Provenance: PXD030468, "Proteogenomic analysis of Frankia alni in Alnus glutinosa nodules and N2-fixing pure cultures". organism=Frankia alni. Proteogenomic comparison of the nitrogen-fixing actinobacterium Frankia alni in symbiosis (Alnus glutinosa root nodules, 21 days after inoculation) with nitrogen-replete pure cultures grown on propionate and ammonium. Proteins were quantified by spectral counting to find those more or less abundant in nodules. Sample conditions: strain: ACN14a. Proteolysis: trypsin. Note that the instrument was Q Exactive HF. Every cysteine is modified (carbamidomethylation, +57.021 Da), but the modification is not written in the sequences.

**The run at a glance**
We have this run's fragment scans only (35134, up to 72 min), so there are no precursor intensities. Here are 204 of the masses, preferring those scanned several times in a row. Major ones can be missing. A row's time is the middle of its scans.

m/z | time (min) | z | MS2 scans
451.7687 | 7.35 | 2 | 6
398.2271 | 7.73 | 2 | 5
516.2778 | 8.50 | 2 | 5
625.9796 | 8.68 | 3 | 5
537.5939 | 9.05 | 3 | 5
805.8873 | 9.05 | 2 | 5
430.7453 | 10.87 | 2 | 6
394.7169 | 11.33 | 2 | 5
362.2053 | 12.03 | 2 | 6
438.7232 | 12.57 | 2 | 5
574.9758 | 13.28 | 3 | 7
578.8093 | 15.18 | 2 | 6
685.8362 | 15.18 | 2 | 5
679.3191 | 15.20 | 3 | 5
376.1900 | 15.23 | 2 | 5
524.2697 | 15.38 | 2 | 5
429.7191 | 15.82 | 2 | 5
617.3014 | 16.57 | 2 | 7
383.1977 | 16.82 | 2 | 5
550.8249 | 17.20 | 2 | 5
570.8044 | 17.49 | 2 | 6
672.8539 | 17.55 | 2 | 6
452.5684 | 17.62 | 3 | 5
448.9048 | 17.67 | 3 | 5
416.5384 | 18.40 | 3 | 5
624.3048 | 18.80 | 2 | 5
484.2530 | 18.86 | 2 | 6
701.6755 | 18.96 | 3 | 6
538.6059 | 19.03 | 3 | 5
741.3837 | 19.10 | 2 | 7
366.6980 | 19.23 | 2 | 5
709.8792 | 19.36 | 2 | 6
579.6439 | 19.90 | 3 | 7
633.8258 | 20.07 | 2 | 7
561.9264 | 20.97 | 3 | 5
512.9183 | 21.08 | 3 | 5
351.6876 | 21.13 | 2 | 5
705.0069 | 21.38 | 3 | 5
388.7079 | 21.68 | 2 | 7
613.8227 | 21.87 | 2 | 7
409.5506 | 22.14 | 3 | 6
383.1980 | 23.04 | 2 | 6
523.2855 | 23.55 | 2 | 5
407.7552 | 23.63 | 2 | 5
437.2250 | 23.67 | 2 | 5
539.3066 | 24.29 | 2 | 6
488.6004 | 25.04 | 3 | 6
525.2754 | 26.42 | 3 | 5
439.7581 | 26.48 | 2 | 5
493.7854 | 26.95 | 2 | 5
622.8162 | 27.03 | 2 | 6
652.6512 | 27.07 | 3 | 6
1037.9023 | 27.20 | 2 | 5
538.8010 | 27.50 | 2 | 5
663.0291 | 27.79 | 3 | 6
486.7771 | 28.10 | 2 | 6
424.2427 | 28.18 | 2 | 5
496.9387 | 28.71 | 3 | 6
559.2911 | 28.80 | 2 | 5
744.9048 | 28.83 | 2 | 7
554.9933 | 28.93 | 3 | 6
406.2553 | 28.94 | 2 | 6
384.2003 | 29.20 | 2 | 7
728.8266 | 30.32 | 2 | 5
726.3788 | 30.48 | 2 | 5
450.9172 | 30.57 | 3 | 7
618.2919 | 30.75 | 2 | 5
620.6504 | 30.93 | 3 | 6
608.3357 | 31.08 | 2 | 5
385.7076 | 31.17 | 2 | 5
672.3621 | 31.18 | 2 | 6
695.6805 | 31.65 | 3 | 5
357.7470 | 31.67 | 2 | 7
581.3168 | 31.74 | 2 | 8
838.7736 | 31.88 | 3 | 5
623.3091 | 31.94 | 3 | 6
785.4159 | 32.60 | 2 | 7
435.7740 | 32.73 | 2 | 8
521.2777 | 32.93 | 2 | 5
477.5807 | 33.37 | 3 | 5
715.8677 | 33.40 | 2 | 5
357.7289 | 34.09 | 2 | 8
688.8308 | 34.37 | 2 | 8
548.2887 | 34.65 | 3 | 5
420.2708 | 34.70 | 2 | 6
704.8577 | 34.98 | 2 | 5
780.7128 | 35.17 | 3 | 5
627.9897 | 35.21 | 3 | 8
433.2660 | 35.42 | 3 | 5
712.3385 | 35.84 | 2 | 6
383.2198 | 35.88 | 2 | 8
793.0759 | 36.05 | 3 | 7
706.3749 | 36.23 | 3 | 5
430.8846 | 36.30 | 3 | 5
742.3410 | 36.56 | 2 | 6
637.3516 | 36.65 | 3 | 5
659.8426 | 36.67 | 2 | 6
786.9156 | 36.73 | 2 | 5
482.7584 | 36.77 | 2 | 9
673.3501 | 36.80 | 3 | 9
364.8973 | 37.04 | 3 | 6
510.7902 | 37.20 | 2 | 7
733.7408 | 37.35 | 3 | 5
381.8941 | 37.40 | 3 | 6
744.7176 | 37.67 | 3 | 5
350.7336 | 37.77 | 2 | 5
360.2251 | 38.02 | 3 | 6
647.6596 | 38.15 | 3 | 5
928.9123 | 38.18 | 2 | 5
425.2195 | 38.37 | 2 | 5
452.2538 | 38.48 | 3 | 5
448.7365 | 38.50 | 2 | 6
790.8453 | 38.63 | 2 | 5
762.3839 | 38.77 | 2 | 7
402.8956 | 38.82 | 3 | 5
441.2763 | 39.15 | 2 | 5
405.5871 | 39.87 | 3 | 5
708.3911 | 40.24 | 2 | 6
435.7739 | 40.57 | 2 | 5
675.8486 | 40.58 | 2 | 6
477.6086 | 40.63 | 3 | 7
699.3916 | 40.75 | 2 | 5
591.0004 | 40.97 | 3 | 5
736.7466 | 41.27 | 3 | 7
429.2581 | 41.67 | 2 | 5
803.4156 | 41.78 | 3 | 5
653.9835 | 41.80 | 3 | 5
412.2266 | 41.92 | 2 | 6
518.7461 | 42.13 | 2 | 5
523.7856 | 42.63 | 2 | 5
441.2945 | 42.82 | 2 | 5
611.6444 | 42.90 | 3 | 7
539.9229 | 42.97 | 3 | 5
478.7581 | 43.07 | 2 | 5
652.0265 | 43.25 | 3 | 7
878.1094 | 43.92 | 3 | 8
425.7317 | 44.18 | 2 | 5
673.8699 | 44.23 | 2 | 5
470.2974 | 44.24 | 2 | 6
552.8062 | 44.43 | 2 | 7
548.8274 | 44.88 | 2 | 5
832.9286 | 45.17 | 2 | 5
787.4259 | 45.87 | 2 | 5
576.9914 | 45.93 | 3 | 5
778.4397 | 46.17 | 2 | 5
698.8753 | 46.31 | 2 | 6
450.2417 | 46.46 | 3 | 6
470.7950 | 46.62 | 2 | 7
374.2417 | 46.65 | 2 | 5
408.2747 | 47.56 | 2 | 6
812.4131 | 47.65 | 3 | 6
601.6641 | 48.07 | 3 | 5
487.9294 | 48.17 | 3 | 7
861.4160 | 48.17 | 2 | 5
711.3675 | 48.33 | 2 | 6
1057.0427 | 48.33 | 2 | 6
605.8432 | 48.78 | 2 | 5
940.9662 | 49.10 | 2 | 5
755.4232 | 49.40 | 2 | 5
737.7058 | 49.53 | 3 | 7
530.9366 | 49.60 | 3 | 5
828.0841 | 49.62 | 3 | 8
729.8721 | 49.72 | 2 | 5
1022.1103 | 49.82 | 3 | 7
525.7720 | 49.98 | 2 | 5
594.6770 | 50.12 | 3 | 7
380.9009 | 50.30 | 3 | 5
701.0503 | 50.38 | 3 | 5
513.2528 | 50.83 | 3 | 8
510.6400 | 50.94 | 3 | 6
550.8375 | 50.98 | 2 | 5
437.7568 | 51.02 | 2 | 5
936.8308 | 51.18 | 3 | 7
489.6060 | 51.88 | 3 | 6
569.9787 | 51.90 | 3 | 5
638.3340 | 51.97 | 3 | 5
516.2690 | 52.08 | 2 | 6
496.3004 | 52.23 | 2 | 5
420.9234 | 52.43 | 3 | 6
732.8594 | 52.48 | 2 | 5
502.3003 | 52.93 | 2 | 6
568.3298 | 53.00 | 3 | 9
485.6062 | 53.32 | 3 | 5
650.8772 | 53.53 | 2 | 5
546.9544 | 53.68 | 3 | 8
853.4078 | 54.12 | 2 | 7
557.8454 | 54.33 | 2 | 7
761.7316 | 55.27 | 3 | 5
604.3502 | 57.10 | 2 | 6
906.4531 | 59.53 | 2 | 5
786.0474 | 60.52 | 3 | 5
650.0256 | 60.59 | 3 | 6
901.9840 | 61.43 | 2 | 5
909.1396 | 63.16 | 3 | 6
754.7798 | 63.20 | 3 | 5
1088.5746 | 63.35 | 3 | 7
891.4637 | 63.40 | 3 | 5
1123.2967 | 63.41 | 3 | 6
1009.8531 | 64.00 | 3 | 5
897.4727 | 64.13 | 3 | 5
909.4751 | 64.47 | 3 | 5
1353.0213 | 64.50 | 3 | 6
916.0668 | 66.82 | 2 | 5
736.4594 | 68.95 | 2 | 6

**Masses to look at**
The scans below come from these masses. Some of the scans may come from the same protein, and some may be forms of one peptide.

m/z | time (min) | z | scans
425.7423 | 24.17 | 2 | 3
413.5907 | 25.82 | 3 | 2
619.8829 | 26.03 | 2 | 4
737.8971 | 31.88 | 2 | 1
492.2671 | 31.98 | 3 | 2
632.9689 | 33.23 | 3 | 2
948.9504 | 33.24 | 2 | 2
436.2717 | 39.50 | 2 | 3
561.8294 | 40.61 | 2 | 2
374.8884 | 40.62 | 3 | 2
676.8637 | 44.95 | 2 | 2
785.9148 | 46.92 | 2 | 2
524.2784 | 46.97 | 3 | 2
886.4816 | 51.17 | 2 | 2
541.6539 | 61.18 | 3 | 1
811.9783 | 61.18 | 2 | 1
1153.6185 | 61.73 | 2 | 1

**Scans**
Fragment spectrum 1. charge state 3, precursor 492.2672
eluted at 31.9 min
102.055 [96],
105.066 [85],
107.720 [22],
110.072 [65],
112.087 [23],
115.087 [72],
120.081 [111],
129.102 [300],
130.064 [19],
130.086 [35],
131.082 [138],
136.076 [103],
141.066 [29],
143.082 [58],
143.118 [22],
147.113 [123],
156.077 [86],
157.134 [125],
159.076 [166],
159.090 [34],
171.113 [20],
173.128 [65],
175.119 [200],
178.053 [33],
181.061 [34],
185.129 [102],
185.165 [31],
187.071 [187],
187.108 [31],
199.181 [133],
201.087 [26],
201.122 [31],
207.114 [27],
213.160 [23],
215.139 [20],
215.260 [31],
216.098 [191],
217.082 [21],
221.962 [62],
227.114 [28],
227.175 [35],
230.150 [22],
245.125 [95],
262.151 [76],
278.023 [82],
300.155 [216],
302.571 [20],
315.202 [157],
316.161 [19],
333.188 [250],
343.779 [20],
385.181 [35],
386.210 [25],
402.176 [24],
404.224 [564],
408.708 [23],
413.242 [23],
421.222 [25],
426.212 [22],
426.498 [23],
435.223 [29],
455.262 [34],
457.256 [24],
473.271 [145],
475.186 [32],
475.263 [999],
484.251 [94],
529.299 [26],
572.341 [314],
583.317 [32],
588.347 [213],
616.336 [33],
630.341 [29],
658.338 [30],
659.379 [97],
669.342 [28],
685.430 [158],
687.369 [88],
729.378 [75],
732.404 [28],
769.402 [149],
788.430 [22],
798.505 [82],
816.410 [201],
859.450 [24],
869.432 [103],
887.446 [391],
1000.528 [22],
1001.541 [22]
Potential peptides:
1. SATKIDAEALAAASR - almost certain, 99%
Fragment annotation:
y5 475.26
y4 404.22
b9 887.45
y3 333.19
b6-17^2+ 300.16
y6 588.35
b8 816.41
y1 175.12
int DA 187.07
b2 159.08
a2 131.08
int AL-28 157.13
b9-18 869.43
int AL 185.13
y7 659.38
immonium E 102.06
y2-17 245.13
b7 687.37
y2 262.15
int AA-28 115.09
int AA 143.08
b6 616.34
b9-18^2+ 435.22
b2-18 141.07
int AE 201.09
y4-18 386.21
y5-18 457.26
a9 859.45
immonium R-17 112.09
b8^2+ 408.71
y8 788.43
int TK 230.15
b10 1000.53
y3-17 316.16

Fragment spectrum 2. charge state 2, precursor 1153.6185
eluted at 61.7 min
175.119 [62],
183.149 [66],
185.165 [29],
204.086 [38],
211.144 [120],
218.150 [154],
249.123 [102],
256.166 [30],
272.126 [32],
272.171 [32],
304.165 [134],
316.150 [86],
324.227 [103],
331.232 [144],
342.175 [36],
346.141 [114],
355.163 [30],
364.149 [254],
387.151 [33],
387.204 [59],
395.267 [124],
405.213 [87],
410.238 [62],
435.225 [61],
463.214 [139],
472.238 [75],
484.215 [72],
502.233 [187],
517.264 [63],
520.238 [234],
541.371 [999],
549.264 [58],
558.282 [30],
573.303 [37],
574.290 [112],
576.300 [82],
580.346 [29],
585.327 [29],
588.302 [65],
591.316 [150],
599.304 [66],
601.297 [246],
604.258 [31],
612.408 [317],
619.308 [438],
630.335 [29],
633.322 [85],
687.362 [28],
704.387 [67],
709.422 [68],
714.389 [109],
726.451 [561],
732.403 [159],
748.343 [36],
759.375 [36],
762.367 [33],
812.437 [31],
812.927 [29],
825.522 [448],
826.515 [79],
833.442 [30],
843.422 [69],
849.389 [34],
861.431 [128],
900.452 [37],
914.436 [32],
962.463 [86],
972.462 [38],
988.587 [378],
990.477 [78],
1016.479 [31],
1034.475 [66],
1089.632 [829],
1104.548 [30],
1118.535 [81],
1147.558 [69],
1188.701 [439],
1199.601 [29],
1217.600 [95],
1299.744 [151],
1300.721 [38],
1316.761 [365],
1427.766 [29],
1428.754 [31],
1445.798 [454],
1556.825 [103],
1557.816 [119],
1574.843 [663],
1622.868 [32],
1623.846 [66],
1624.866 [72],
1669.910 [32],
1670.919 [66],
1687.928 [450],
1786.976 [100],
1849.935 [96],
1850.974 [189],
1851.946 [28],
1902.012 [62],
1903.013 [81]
Potential peptides:
1. GVFTDVIEEQVTYVNAPLLAK - almost certain, 99%
Fragment annotation:
y5 541.37
y10 1089.63
y14 1574.84
y7 726.45
y13 1445.80
y15 1687.93
y8 825.52
y11 1188.70
b6 619.31
y9 988.59
y12 1316.76
y6 612.41
int FTD 364.15
b6-18 601.30
b5 520.24
b5-18 502.23
y2 218.15
y12-17 1299.74
a6 591.32
y3 331.23
b3 304.17
b8 861.43
int APLL 395.27
int PL 211.14
y14-17 1557.82
int FTD-18 346.14
b7-18 714.39
int PLL 324.23
y14-18 1556.83
int FT 249.12
y16 1786.98
b11 1217.60
b4 405.21
int TDV 316.15
y17 13C 1903.01
b10 1118.54
b9 990.48
b8-18 843.42
y7-17 709.42
y15-17 1670.92
int PL-28 183.15
y17 1902.01
b4-18 387.20
b9-18 972.46
int EEQ 387.15
y15-18 1669.91
a8 833.44
b11-18 1199.60

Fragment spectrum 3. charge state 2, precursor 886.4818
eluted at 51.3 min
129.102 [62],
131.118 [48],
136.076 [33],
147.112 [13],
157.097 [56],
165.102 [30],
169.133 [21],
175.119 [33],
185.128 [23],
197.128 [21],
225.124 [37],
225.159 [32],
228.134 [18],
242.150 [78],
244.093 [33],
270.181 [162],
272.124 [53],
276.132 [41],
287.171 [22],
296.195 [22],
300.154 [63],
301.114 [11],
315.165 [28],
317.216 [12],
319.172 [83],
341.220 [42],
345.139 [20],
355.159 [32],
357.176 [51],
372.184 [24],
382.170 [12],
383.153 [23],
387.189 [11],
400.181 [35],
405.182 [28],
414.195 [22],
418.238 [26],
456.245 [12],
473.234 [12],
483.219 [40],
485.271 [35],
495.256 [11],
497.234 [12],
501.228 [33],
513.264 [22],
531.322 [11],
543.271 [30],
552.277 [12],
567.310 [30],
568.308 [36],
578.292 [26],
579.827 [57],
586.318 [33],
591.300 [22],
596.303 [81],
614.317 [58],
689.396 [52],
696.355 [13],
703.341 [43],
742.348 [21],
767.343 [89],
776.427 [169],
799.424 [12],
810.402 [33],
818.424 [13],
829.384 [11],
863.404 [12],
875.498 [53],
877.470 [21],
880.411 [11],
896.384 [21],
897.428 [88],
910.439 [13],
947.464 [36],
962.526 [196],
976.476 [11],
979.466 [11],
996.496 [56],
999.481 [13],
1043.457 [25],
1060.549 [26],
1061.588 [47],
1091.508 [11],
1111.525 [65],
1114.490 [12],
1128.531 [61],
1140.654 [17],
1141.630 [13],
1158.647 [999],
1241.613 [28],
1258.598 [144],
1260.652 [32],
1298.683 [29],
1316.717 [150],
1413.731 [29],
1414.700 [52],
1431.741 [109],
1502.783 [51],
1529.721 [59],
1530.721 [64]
Potential peptides:
1. GVLADGTPVSVSGTLVGSR - almost certain, 99%
Fragment annotation:
y12 1158.65
y10 962.53
y8 776.43
b3 270.18
y14 1316.72
y15 1431.74
y3 319.17
b7-18 596.30
int LAD 300.15
a2 129.10
b7 614.32
y12^2+ 579.83
b2 157.10
y9 875.50
y7 689.40
y15-17 1414.70
y16 1502.78
int LADG 357.18
y11 1061.59
b4 341.22
a6 485.27
y1 175.12
int ADG 244.09
a7 586.32
y15-18 1413.73
y4 418.24
int LA 185.13
b6 513.26
int PV 197.13
precursor-18^2+ 877.47
int PV-28 169.13
int ADGT 345.14
y12-17 1141.63
b5 456.25
y17-18^2+ 799.42
b6-18 495.26
y5 531.32

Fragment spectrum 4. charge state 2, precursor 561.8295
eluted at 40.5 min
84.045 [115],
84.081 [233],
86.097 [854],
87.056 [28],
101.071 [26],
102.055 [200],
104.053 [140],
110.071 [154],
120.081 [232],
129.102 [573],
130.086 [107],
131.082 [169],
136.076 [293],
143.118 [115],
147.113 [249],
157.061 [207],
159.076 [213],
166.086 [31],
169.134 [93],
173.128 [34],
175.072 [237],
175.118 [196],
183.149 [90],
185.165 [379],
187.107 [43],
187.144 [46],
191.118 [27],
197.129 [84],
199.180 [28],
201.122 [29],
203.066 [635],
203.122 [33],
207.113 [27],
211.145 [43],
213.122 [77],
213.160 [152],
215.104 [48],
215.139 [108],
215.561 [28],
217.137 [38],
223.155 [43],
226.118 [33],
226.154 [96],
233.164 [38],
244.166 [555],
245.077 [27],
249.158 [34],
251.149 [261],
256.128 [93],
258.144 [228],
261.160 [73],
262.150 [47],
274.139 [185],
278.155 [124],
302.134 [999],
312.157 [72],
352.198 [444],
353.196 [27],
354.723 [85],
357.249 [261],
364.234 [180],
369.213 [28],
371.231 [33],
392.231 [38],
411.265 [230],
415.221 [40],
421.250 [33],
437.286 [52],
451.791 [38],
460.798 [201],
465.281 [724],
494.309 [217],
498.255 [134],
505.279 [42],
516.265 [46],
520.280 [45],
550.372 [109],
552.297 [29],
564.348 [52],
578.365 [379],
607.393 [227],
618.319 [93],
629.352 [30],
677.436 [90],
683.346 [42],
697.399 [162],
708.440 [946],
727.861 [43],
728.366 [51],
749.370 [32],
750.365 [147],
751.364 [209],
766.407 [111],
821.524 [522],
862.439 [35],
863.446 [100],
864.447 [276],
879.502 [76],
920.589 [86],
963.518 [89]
Potential peptides:
1. SDVITIHLPK - almost certain, 99%
Fragment annotation:
b3 302.13
y6 708.44
immonium L/I 86.10
int ITIH 465.28
b2 203.07
y1-18 129.10
y2 244.17
y7 821.52
int TIH 352.20
int VI-28 185.17
int IH 251.15
y3 357.25
y1 147.11
a2 175.07
immonium K-17 84.08
y7^2+ 411.27
y5 607.39
y4 494.31
y8^2+ 460.80
a3 274.14
int IHL 364.23
immonium H 110.07
int VI 213.16
b5-18 498.26
b7 766.41
int IT 215.14
y1-17 130.09
y2-18 226.15
int LP-28 183.15
y8 920.59
y6^2+ 354.72
int IT-18 197.13
int DV 215.10
b5 516.27
int IT-28 187.14
int IH-28 223.16
int DV-28 187.11
int LP 211.15
b4 415.22
y8-18^2+ 451.79
b6 629.35
Another precursor seems to contribute: SAVLMNLESR/2 at m/z 560.29, with b2 159.08, y1 175.12, b3 258.14, y2 262.15, b4 371.23, y5 618.32, y7 862.44

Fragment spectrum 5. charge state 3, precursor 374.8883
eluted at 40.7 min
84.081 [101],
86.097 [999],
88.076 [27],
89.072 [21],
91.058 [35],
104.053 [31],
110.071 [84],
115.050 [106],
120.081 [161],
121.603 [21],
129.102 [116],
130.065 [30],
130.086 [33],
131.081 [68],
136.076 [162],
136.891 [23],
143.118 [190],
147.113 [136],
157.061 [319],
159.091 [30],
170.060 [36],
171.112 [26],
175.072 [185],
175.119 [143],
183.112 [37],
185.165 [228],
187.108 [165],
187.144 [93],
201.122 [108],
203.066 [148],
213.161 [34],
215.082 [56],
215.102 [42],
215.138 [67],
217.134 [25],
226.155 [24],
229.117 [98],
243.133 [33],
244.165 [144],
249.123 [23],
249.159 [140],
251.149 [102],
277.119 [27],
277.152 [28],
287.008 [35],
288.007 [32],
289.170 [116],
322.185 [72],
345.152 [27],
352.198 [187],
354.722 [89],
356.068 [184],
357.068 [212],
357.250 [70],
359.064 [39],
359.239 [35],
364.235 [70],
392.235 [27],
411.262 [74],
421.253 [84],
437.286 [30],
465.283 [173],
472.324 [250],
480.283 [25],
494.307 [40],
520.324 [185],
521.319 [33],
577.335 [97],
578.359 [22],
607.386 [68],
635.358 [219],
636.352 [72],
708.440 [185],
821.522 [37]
The same neutral mass as scan 4, in a different charge state and at about the same time. Recurring here: scan 4's y2, y3, y4, y5, y6, y6^2+, y7 and y7^2+.
Potential peptides:
1. SDVITIHLPK - almost certain, 99%
Fragment annotation:
immonium L/I 86.10
int TIH 352.20
y6 708.44
a2 175.07
int ITIH 465.28
b2 203.07
y2 244.17
y1 147.11
y1-18 129.10
immonium K-17 84.08
y6^2+ 354.72
immonium H 110.07
y7^2+ 411.26
y3 357.25
int IHL 364.24
y5 607.39
y4 494.31
y7 821.52
y1-17 130.09
y2-18 226.16

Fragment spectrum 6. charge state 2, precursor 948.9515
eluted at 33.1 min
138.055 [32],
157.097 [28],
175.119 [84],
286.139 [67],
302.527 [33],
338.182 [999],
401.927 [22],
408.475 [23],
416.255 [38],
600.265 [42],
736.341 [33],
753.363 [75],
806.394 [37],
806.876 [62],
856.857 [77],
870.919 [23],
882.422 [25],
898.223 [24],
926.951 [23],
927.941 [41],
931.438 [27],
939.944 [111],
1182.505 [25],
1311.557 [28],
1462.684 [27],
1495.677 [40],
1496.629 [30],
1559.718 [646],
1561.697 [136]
Potential peptides:
1. GVEVALETSEEGSRDYR - highly likely, 90%
Fragment annotation:
y2 338.18
b15 1559.72
precursor-18^2+ 939.94
y1 175.12
y6 753.36
b3 286.14
y10^2+ 600.27
y13-17 1495.68
y6-17 736.34
b2 157.10
y10-17 1182.51

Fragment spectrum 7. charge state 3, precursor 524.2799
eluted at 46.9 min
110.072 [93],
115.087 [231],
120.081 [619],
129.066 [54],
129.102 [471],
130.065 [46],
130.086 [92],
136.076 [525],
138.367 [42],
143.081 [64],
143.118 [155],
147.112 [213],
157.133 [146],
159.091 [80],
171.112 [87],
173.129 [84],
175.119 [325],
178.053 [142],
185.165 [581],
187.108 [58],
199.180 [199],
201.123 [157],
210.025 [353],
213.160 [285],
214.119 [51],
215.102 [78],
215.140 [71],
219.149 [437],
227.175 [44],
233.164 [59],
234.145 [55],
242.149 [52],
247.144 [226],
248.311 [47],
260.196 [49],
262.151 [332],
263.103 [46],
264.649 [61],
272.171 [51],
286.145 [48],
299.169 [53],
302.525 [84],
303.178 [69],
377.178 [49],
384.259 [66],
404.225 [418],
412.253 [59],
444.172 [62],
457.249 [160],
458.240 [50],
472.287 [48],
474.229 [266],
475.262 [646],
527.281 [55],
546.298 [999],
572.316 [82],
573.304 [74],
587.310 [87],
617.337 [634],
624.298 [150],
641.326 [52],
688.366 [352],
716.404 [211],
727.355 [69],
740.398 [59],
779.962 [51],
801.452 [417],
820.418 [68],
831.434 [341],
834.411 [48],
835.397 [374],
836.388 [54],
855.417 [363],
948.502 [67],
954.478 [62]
Potential peptides:
1. AGIGLDNVDVAAATQR - almost certain, 99%
Fragment annotation:
y5 546.30
y4 475.26
y6 617.34
y3 404.23
b9 855.42
y8 831.43
y1 175.12
y7 716.40
y4-18 457.25
b7-17 624.30
y2 303.18
a5 384.26
int DNVD 444.17
b10 954.48
y5-18^2+ 264.65
b8 740.40
b5 412.25
b6 527.28
b2 129.07
b4 299.17
b3 242.15
b7 641.33
int AAA 214.12
y4-17 458.24

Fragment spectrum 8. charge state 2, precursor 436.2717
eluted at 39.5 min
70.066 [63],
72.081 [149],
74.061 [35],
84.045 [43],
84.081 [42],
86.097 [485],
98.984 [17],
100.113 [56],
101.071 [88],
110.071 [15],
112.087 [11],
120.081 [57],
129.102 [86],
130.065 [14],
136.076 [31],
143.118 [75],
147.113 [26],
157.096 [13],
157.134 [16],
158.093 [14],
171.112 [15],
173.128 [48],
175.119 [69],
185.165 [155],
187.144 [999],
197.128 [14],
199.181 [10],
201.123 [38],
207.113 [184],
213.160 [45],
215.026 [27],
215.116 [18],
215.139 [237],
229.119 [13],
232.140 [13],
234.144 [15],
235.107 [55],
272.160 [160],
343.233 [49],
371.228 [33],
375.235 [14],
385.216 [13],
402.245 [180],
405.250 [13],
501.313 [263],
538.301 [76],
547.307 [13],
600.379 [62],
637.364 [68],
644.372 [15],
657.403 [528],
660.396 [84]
Potential peptides:
1. TLGVVGLGR - almost certain, 99%
Fragment annotation:
a2 187.14
y7 657.40
immonium L/I 86.10
y5 501.31
b2 215.14
y4 402.25
b3 272.16
immonium V 72.08
int GV-28 129.10
int LG-28 143.12
y1 175.12
y6 600.38
a4 343.23
a1 74.06
b4 371.23
y2-17 215.12
int LG 171.11
b2-18 197.13
y1-17 158.09
y2 232.14
int GV 157.10
y4-17 385.22
immonium R-17 112.09

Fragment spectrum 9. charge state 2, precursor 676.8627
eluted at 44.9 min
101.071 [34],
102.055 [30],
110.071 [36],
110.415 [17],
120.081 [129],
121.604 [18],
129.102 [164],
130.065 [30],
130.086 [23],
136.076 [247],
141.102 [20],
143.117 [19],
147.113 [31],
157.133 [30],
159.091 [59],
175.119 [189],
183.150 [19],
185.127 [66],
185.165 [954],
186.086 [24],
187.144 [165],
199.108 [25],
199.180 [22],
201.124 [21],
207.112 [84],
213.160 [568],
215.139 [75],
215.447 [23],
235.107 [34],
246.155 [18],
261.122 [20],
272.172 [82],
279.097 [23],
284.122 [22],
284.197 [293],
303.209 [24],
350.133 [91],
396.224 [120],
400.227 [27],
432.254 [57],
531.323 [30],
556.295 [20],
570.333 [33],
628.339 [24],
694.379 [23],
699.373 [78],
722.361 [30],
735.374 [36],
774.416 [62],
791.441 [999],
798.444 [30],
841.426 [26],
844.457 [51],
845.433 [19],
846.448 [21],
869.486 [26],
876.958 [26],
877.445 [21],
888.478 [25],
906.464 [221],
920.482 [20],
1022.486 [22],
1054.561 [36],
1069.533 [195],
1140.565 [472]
Potential peptides:
1. VIAYDPYVSVAR - almost certain, 99%
Fragment annotation:
y7 791.44
a2 185.17
b2 213.16
y10 1140.57
b3 284.20
immonium Y 136.08
y8 906.46
y9 1069.53
y1 175.12
y7^2+ 396.22
int AYD 350.13
int AY-28 207.11
int IA 185.13
y7-17 774.42
y4 432.25
int AY 235.11
y5 531.32
int IA-28 157.13
int YD 279.10
y6 694.38
int PY 261.12
y2 246.16

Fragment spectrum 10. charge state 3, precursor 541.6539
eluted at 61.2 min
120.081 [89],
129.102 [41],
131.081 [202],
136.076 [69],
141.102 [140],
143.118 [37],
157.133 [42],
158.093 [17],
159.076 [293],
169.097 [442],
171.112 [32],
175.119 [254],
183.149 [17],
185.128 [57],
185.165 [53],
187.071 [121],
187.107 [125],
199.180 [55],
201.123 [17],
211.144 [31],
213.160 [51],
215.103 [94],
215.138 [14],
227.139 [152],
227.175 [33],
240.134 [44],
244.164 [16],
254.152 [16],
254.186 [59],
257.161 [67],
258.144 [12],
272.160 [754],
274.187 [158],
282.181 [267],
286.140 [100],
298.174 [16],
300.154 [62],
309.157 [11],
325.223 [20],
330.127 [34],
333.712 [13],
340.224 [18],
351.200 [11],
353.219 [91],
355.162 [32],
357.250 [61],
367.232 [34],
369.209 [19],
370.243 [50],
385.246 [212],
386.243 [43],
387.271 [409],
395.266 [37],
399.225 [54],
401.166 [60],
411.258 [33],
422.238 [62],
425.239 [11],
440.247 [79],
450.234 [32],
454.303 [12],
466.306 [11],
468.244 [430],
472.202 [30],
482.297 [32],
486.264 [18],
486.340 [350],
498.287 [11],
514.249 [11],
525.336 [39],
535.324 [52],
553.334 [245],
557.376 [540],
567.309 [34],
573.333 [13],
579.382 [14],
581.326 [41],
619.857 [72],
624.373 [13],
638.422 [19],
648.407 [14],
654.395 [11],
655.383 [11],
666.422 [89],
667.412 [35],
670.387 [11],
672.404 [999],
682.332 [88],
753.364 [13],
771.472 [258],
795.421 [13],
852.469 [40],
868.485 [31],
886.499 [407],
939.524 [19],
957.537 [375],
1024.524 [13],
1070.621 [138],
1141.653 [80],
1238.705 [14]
Potential peptides:
1. SALLPAIADVDAVIVR - almost certain, 99%
Fragment annotation:
y6 672.40
b3 272.16
y5 557.38
int PA 169.10
int PAIAD 468.24
y3 387.27
y8 886.50
y9 957.54
y4 486.34
b2 159.08
int LPA 282.18
y7 771.47
y1 175.12
b6 553.33
b4 385.25
a2 131.08
y2 274.19
int PA-28 141.10
y10 1070.62
int DV-28 187.11
int AD 187.07
int ADV 286.14
int DV 215.10
int PAIA 353.22
b7 666.42
y11 1141.65
y12^2+ 619.86
y2-17 257.16
int IAD 300.15
a4 357.25
int ADVD 401.17
int AL 185.13
int LL-28 199.18
int IADV 399.23
int VI-28 185.17
b6-18 535.32
int VI 213.16
y3-17 370.24
y7^2+ 386.24
int AL-28 157.13
a6 525.34
int AV-28 143.12
int ALLP 395.27
b4-18 367.23
int PAIADV 567.31
int DVD 330.13
int LL 227.18
int AV 171.11
b5 482.30
y8-18 868.49
int LP 211.14
y9-18 939.52
a7 638.42
int LP-28 183.15
y1-17 158.09
a3 244.16
b3-18 254.15
y12 1238.71
b7-18 648.41
a5 454.30
y6-18 654.40
y6-17 655.38

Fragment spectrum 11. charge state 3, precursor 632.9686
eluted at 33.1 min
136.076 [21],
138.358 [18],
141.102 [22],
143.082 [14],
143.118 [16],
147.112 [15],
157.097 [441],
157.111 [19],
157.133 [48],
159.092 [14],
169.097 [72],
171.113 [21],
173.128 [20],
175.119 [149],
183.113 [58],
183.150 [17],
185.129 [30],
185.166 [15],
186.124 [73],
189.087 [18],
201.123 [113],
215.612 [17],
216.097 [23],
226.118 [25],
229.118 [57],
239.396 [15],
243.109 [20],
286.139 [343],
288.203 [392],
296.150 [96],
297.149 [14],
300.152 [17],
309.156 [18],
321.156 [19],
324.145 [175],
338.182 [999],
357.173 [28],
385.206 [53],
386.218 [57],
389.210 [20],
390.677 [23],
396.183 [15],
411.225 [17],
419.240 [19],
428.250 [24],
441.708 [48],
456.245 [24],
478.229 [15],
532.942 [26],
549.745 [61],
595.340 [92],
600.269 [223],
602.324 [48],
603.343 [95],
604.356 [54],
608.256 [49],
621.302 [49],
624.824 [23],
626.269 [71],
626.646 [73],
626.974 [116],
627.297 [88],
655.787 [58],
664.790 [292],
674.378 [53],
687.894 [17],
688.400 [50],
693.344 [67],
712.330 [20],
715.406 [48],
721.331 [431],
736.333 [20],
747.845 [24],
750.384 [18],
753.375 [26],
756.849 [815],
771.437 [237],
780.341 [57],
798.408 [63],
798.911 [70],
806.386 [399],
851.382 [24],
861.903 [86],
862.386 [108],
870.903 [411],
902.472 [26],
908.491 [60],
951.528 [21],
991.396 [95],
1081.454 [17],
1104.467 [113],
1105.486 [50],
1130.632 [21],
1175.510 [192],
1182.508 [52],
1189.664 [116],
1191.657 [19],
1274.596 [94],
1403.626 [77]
Same neutral mass as scan 6, at another charge and at about the same time. Shared peaks include that scan's b2, b3, y1, y2 and y10^2+.
Potential peptides:
1. GVEVALETSEEGSRDYR - almost certain, 99%
Fragment annotation:
y2 338.18
y13^2+ 756.85
b2 157.10
y12^2+ 721.33
y15^2+ 870.90
y14^2+ 806.39
b3 286.14
y11^2+ 664.79
y10^2+ 600.27
y1 175.12
int VE-28 201.12
y15-17^2+ 862.39
y4-18^2+ 296.15
precursor-17^3+ 627.30
b16^2+ 861.90
y9^2+ 549.75
y11-18^2+ 655.79
int VE 229.12
b4 385.21
y10-17 1182.51
int AL-28 157.13
y7^2+ 441.71
int AL 185.13
a5 428.25
y13-18^2+ 747.85
b5 456.25
immonium Y 136.08
int VA 171.11
y6-17 736.33
y12-18^2+ 712.33
y2-17 321.16
int TS 189.09
y9-17 1081.45
int VA-28 143.12

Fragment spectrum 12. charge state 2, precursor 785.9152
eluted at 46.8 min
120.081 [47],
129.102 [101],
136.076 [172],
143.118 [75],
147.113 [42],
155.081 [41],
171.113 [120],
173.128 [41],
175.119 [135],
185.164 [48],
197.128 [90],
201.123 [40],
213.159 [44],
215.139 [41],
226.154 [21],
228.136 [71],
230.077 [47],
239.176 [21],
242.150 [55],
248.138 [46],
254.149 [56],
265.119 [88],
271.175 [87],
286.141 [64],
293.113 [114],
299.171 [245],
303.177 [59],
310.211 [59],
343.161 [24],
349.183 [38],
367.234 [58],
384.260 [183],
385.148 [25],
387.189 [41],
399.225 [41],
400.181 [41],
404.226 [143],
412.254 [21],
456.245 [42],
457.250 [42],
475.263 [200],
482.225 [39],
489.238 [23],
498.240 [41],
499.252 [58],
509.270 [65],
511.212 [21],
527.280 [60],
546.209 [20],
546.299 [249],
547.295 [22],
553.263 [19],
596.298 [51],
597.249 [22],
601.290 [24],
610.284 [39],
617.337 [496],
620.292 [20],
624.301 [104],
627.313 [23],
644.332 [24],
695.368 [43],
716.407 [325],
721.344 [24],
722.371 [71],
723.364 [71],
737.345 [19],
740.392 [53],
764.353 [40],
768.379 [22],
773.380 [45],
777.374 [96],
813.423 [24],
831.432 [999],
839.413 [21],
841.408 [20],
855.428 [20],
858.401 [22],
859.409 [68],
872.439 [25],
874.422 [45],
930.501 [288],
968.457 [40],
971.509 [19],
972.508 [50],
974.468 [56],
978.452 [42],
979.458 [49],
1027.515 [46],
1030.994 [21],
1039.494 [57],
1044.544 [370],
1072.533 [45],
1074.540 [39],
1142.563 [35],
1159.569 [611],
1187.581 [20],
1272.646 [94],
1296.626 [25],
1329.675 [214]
The same neutral mass as scan 7, at another charge and at about the same time. Recurring here: scan 7's y1, y2, y3, y4, y5, y6, y7 and y8.
Potential peptides:
1. AGIGLDNVDVAAATQR - almost certain, 99%
Fragment annotation:
y8 831.43
y11 1159.57
y6 617.34
y10 1044.54
y7 716.41
y9 930.50
y5 546.30
b4 299.17
y13 1329.68
y4 475.26
a5 384.26
y3 404.23
y1 175.12
int GI 171.11
b7-17 624.30
y12 1272.65
a4 271.18
int GI-28 143.12
b8-17 723.36
int GIG 228.14
b6-18 509.27
int GLD 286.14
b6 527.28
y2 303.18
b3 242.15
b8 740.39
int DN 230.08
y10-17 1027.52
y4-18 457.25
int IGLD 399.23
int GLDN 400.18
int LDN 343.16
y8-18 813.42
b5 412.25
b9 855.43

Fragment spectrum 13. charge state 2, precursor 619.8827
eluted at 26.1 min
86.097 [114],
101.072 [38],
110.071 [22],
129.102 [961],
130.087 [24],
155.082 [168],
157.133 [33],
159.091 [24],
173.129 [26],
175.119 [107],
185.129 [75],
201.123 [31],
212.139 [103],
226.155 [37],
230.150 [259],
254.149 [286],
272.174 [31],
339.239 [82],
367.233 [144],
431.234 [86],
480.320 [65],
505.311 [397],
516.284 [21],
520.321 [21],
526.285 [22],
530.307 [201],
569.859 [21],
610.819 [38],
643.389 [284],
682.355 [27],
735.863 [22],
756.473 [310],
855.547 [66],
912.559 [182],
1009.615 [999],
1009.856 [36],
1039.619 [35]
Potential peptides:
1. TKPGVIIVNAAR - almost certain, 99%
Fragment annotation:
y10 1009.62
y10^2+ 505.31
y7 756.47
int PGV 254.15
y6 643.39
b2 230.15
y5 530.31
y9 912.56
int PG 155.08
int PGVI 367.23
immonium L/I 86.10
y1 175.12
b2-18 212.14
y4 431.23
y8 855.55
int PGVII 480.32
int KP 226.16

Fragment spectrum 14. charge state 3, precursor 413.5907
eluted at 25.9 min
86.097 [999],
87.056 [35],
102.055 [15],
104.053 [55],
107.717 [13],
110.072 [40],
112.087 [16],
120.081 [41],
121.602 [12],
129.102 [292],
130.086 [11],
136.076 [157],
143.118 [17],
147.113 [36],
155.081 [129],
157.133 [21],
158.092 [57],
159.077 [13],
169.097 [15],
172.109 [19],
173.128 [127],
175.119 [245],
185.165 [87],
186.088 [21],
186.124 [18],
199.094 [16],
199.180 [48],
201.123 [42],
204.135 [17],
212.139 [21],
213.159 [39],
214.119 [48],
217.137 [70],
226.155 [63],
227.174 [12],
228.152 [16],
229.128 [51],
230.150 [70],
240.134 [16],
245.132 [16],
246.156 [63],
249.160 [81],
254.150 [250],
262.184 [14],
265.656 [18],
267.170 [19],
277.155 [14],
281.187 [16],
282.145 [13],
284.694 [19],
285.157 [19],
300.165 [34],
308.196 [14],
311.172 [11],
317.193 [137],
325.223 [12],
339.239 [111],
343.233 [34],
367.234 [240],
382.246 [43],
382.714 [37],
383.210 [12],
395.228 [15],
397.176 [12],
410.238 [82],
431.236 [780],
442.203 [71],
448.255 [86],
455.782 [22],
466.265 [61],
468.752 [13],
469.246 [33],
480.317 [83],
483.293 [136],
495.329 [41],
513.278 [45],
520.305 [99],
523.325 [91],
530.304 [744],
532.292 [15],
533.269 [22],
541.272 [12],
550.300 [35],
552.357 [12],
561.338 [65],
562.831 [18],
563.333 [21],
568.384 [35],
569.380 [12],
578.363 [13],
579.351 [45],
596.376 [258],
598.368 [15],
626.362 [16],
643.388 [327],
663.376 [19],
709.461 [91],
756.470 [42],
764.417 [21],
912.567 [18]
Same neutral mass as scan 13, at another charge and at about the same time. Recurring here: that scan's b2, y1, y4, y5, y6, y7 and y9.
Potential peptides:
1. TKPGVIIVNAAR - almost certain, 98%
Fragment annotation:
immonium L/I 86.10
y4 431.24
y5 530.30
y6 643.39
b6 596.38
int PGV 254.15
y1 175.12
int PGVI 367.23
y3 317.19
b5 483.29
int PG 155.08
b7 709.46
int VI-28 185.17
int PGVII 480.32
b2 230.15
y2 246.16
int KP 226.16
b5-17 466.27
y1-17 158.09
y2-17 229.13
int II-28 199.18
int VN 214.12
y5-17 513.28
b6-17 579.35
int KPGV 382.25
y7 756.47
int VI 213.16
a6 568.38
immonium N 87.06
y3-17 300.17
b2-18 212.14
int NA 186.09
int VNA 285.16
int VN-28 186.12
y5^2+ 265.66
y9 912.57
y6-17 626.36
immonium R-17 112.09
b6-18 578.36
int II 227.17

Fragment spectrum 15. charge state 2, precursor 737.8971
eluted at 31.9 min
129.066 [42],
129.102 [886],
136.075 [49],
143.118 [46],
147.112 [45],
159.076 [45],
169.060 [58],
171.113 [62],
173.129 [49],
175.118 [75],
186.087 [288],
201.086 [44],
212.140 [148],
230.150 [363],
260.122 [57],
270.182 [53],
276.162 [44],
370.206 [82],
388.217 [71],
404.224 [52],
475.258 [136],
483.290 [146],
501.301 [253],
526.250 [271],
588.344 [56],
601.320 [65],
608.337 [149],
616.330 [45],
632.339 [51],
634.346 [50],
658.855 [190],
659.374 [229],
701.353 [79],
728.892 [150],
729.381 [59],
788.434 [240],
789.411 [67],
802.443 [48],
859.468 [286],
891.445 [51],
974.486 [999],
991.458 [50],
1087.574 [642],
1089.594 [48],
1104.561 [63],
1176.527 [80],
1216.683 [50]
The same neutral mass as scan 1, in a different charge state and at about the same time. Shared peaks include that scan's b2, b6, y1, y4, y5, y6, y7 and y8.
Potential peptides:
1. SATKIDAEALAAASR - almost certain, 99%
Fragment annotation:
y10 974.49
y11 1087.57
int TK 230.15
y9 859.47
b5 501.30
y8 788.43
y7 659.37
y13^2+ 658.86
precursor-18^2+ 728.89
y12^2+ 608.34
int TK-18 212.14
b5-18 483.29
y5 475.26
b4-18 370.21
y1 175.12
b4 388.22
precursor-17^2+ 729.38
b3 260.12
y6 588.34
y4 404.22
b2 159.08
b6 616.33
int AE 201.09

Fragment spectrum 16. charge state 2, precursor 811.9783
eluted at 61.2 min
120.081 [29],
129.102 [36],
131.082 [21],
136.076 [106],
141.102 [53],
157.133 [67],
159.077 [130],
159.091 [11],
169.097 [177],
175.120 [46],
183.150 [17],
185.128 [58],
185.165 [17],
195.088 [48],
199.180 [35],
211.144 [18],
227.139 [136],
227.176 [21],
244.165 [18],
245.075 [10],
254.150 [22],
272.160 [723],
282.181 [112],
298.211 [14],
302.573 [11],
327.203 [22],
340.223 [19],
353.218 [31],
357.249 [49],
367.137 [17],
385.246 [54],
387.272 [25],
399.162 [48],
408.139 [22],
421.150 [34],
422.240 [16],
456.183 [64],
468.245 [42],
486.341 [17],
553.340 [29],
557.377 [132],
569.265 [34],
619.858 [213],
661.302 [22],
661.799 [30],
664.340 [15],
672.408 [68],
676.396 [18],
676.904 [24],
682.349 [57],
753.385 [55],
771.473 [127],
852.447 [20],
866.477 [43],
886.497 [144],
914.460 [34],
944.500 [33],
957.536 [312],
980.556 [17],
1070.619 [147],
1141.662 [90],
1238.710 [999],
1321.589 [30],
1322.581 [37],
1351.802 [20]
Same neutral mass as scan 10, in a different charge state and at about the same time. The peaks in common include that scan's y6, y7, y8, y9, y10, y11, y12 and y12^2+.
Potential peptides:
1. SALLPAIADVDAVIVR - almost certain, 99%
Fragment annotation:
y12 1238.71
b3 272.16
y9 957.54
y12^2+ 619.86
int PA 169.10
y10 1070.62
y8 886.50
y5 557.38
b2 159.08
y7 771.47
int LPA 282.18
y11 1141.66
y6 672.41
int AL-28 157.13
int AL 185.13
b4 385.25
int PA-28 141.10
a4 357.25
y1 175.12
int PAIAD 468.25
int LL-28 199.18
int PAIA 353.22
b6 553.34
y3 387.27
y13^2+ 13C 676.90
b3-18 254.15
a2 131.08
int LL 227.18
y13 1351.80
y13^2+ 676.40
a3 244.17
int LP 211.14
y4 486.34
int LP-28 183.15
int ALL 298.21

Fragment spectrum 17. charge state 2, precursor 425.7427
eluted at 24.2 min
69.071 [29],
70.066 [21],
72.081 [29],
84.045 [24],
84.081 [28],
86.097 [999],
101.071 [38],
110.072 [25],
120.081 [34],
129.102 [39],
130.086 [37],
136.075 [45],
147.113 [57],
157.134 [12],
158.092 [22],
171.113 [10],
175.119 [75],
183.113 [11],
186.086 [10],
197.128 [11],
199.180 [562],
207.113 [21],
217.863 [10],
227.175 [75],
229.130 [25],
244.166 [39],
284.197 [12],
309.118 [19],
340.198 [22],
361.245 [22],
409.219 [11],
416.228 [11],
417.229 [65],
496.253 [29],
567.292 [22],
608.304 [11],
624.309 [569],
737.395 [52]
Potential peptides:
1. IIGASYAR - almost certain, 99%
Fragment annotation:
immonium L/I 86.10
y6 624.31
a2 199.18
b2 227.18
y1 175.12
precursor-17^2+ 417.23
y7 737.40
immonium Y 136.08
y4 496.25
y2-17 229.13
y1-17 158.09
y5 567.29
b3 284.20
y3 409.22
int IG 171.11

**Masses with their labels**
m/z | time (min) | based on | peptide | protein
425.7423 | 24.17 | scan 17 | IIGASYAR | serA
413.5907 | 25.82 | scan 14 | TKPGVIIVNAAR | serA
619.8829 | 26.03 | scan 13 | TKPGVIIVNAAR | serA
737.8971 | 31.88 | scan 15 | SATKIDAEALAAASR | serA
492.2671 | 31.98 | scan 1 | SATKIDAEALAAASR | serA
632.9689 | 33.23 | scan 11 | GVEVALETSEEGSRDYR | serA
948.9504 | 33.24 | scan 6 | GVEVALETSEEGSRDYR | serA
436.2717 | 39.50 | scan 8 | TLGVVGLGR | serA
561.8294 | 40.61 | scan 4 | SDVITIHLPK | serA
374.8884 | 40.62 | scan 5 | SDVITIHLPK | serA
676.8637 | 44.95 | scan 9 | VIAYDPYVSVAR | serA
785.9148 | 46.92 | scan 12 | AGIGLDNVDVAAATQR | serA
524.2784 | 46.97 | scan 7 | AGIGLDNVDVAAATQR | serA
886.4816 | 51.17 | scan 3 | GVLADGTPVSVSGTLVGSR | serA
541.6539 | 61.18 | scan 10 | SALLPAIADVDAVIVR | serA
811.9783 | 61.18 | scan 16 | SALLPAIADVDAVIVR | serA
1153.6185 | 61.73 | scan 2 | GVFTDVIEEQVTYVNAPLLAK | serA

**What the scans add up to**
- Scans 1, 2, 3, 4, 5, 6, 7, 8, 9, 10, 11, 12, 13, 14, 15, 16 and 17: 11 peptides of D-3-phosphoglycerate dehydrogenase (serA, Q0RDI9). These scans cover residues 33-63, 70-85, 141-149, 165-176, 194-203, 219-230, 370-390, 393-409, 416-434 and 516-523 of its 530 residues.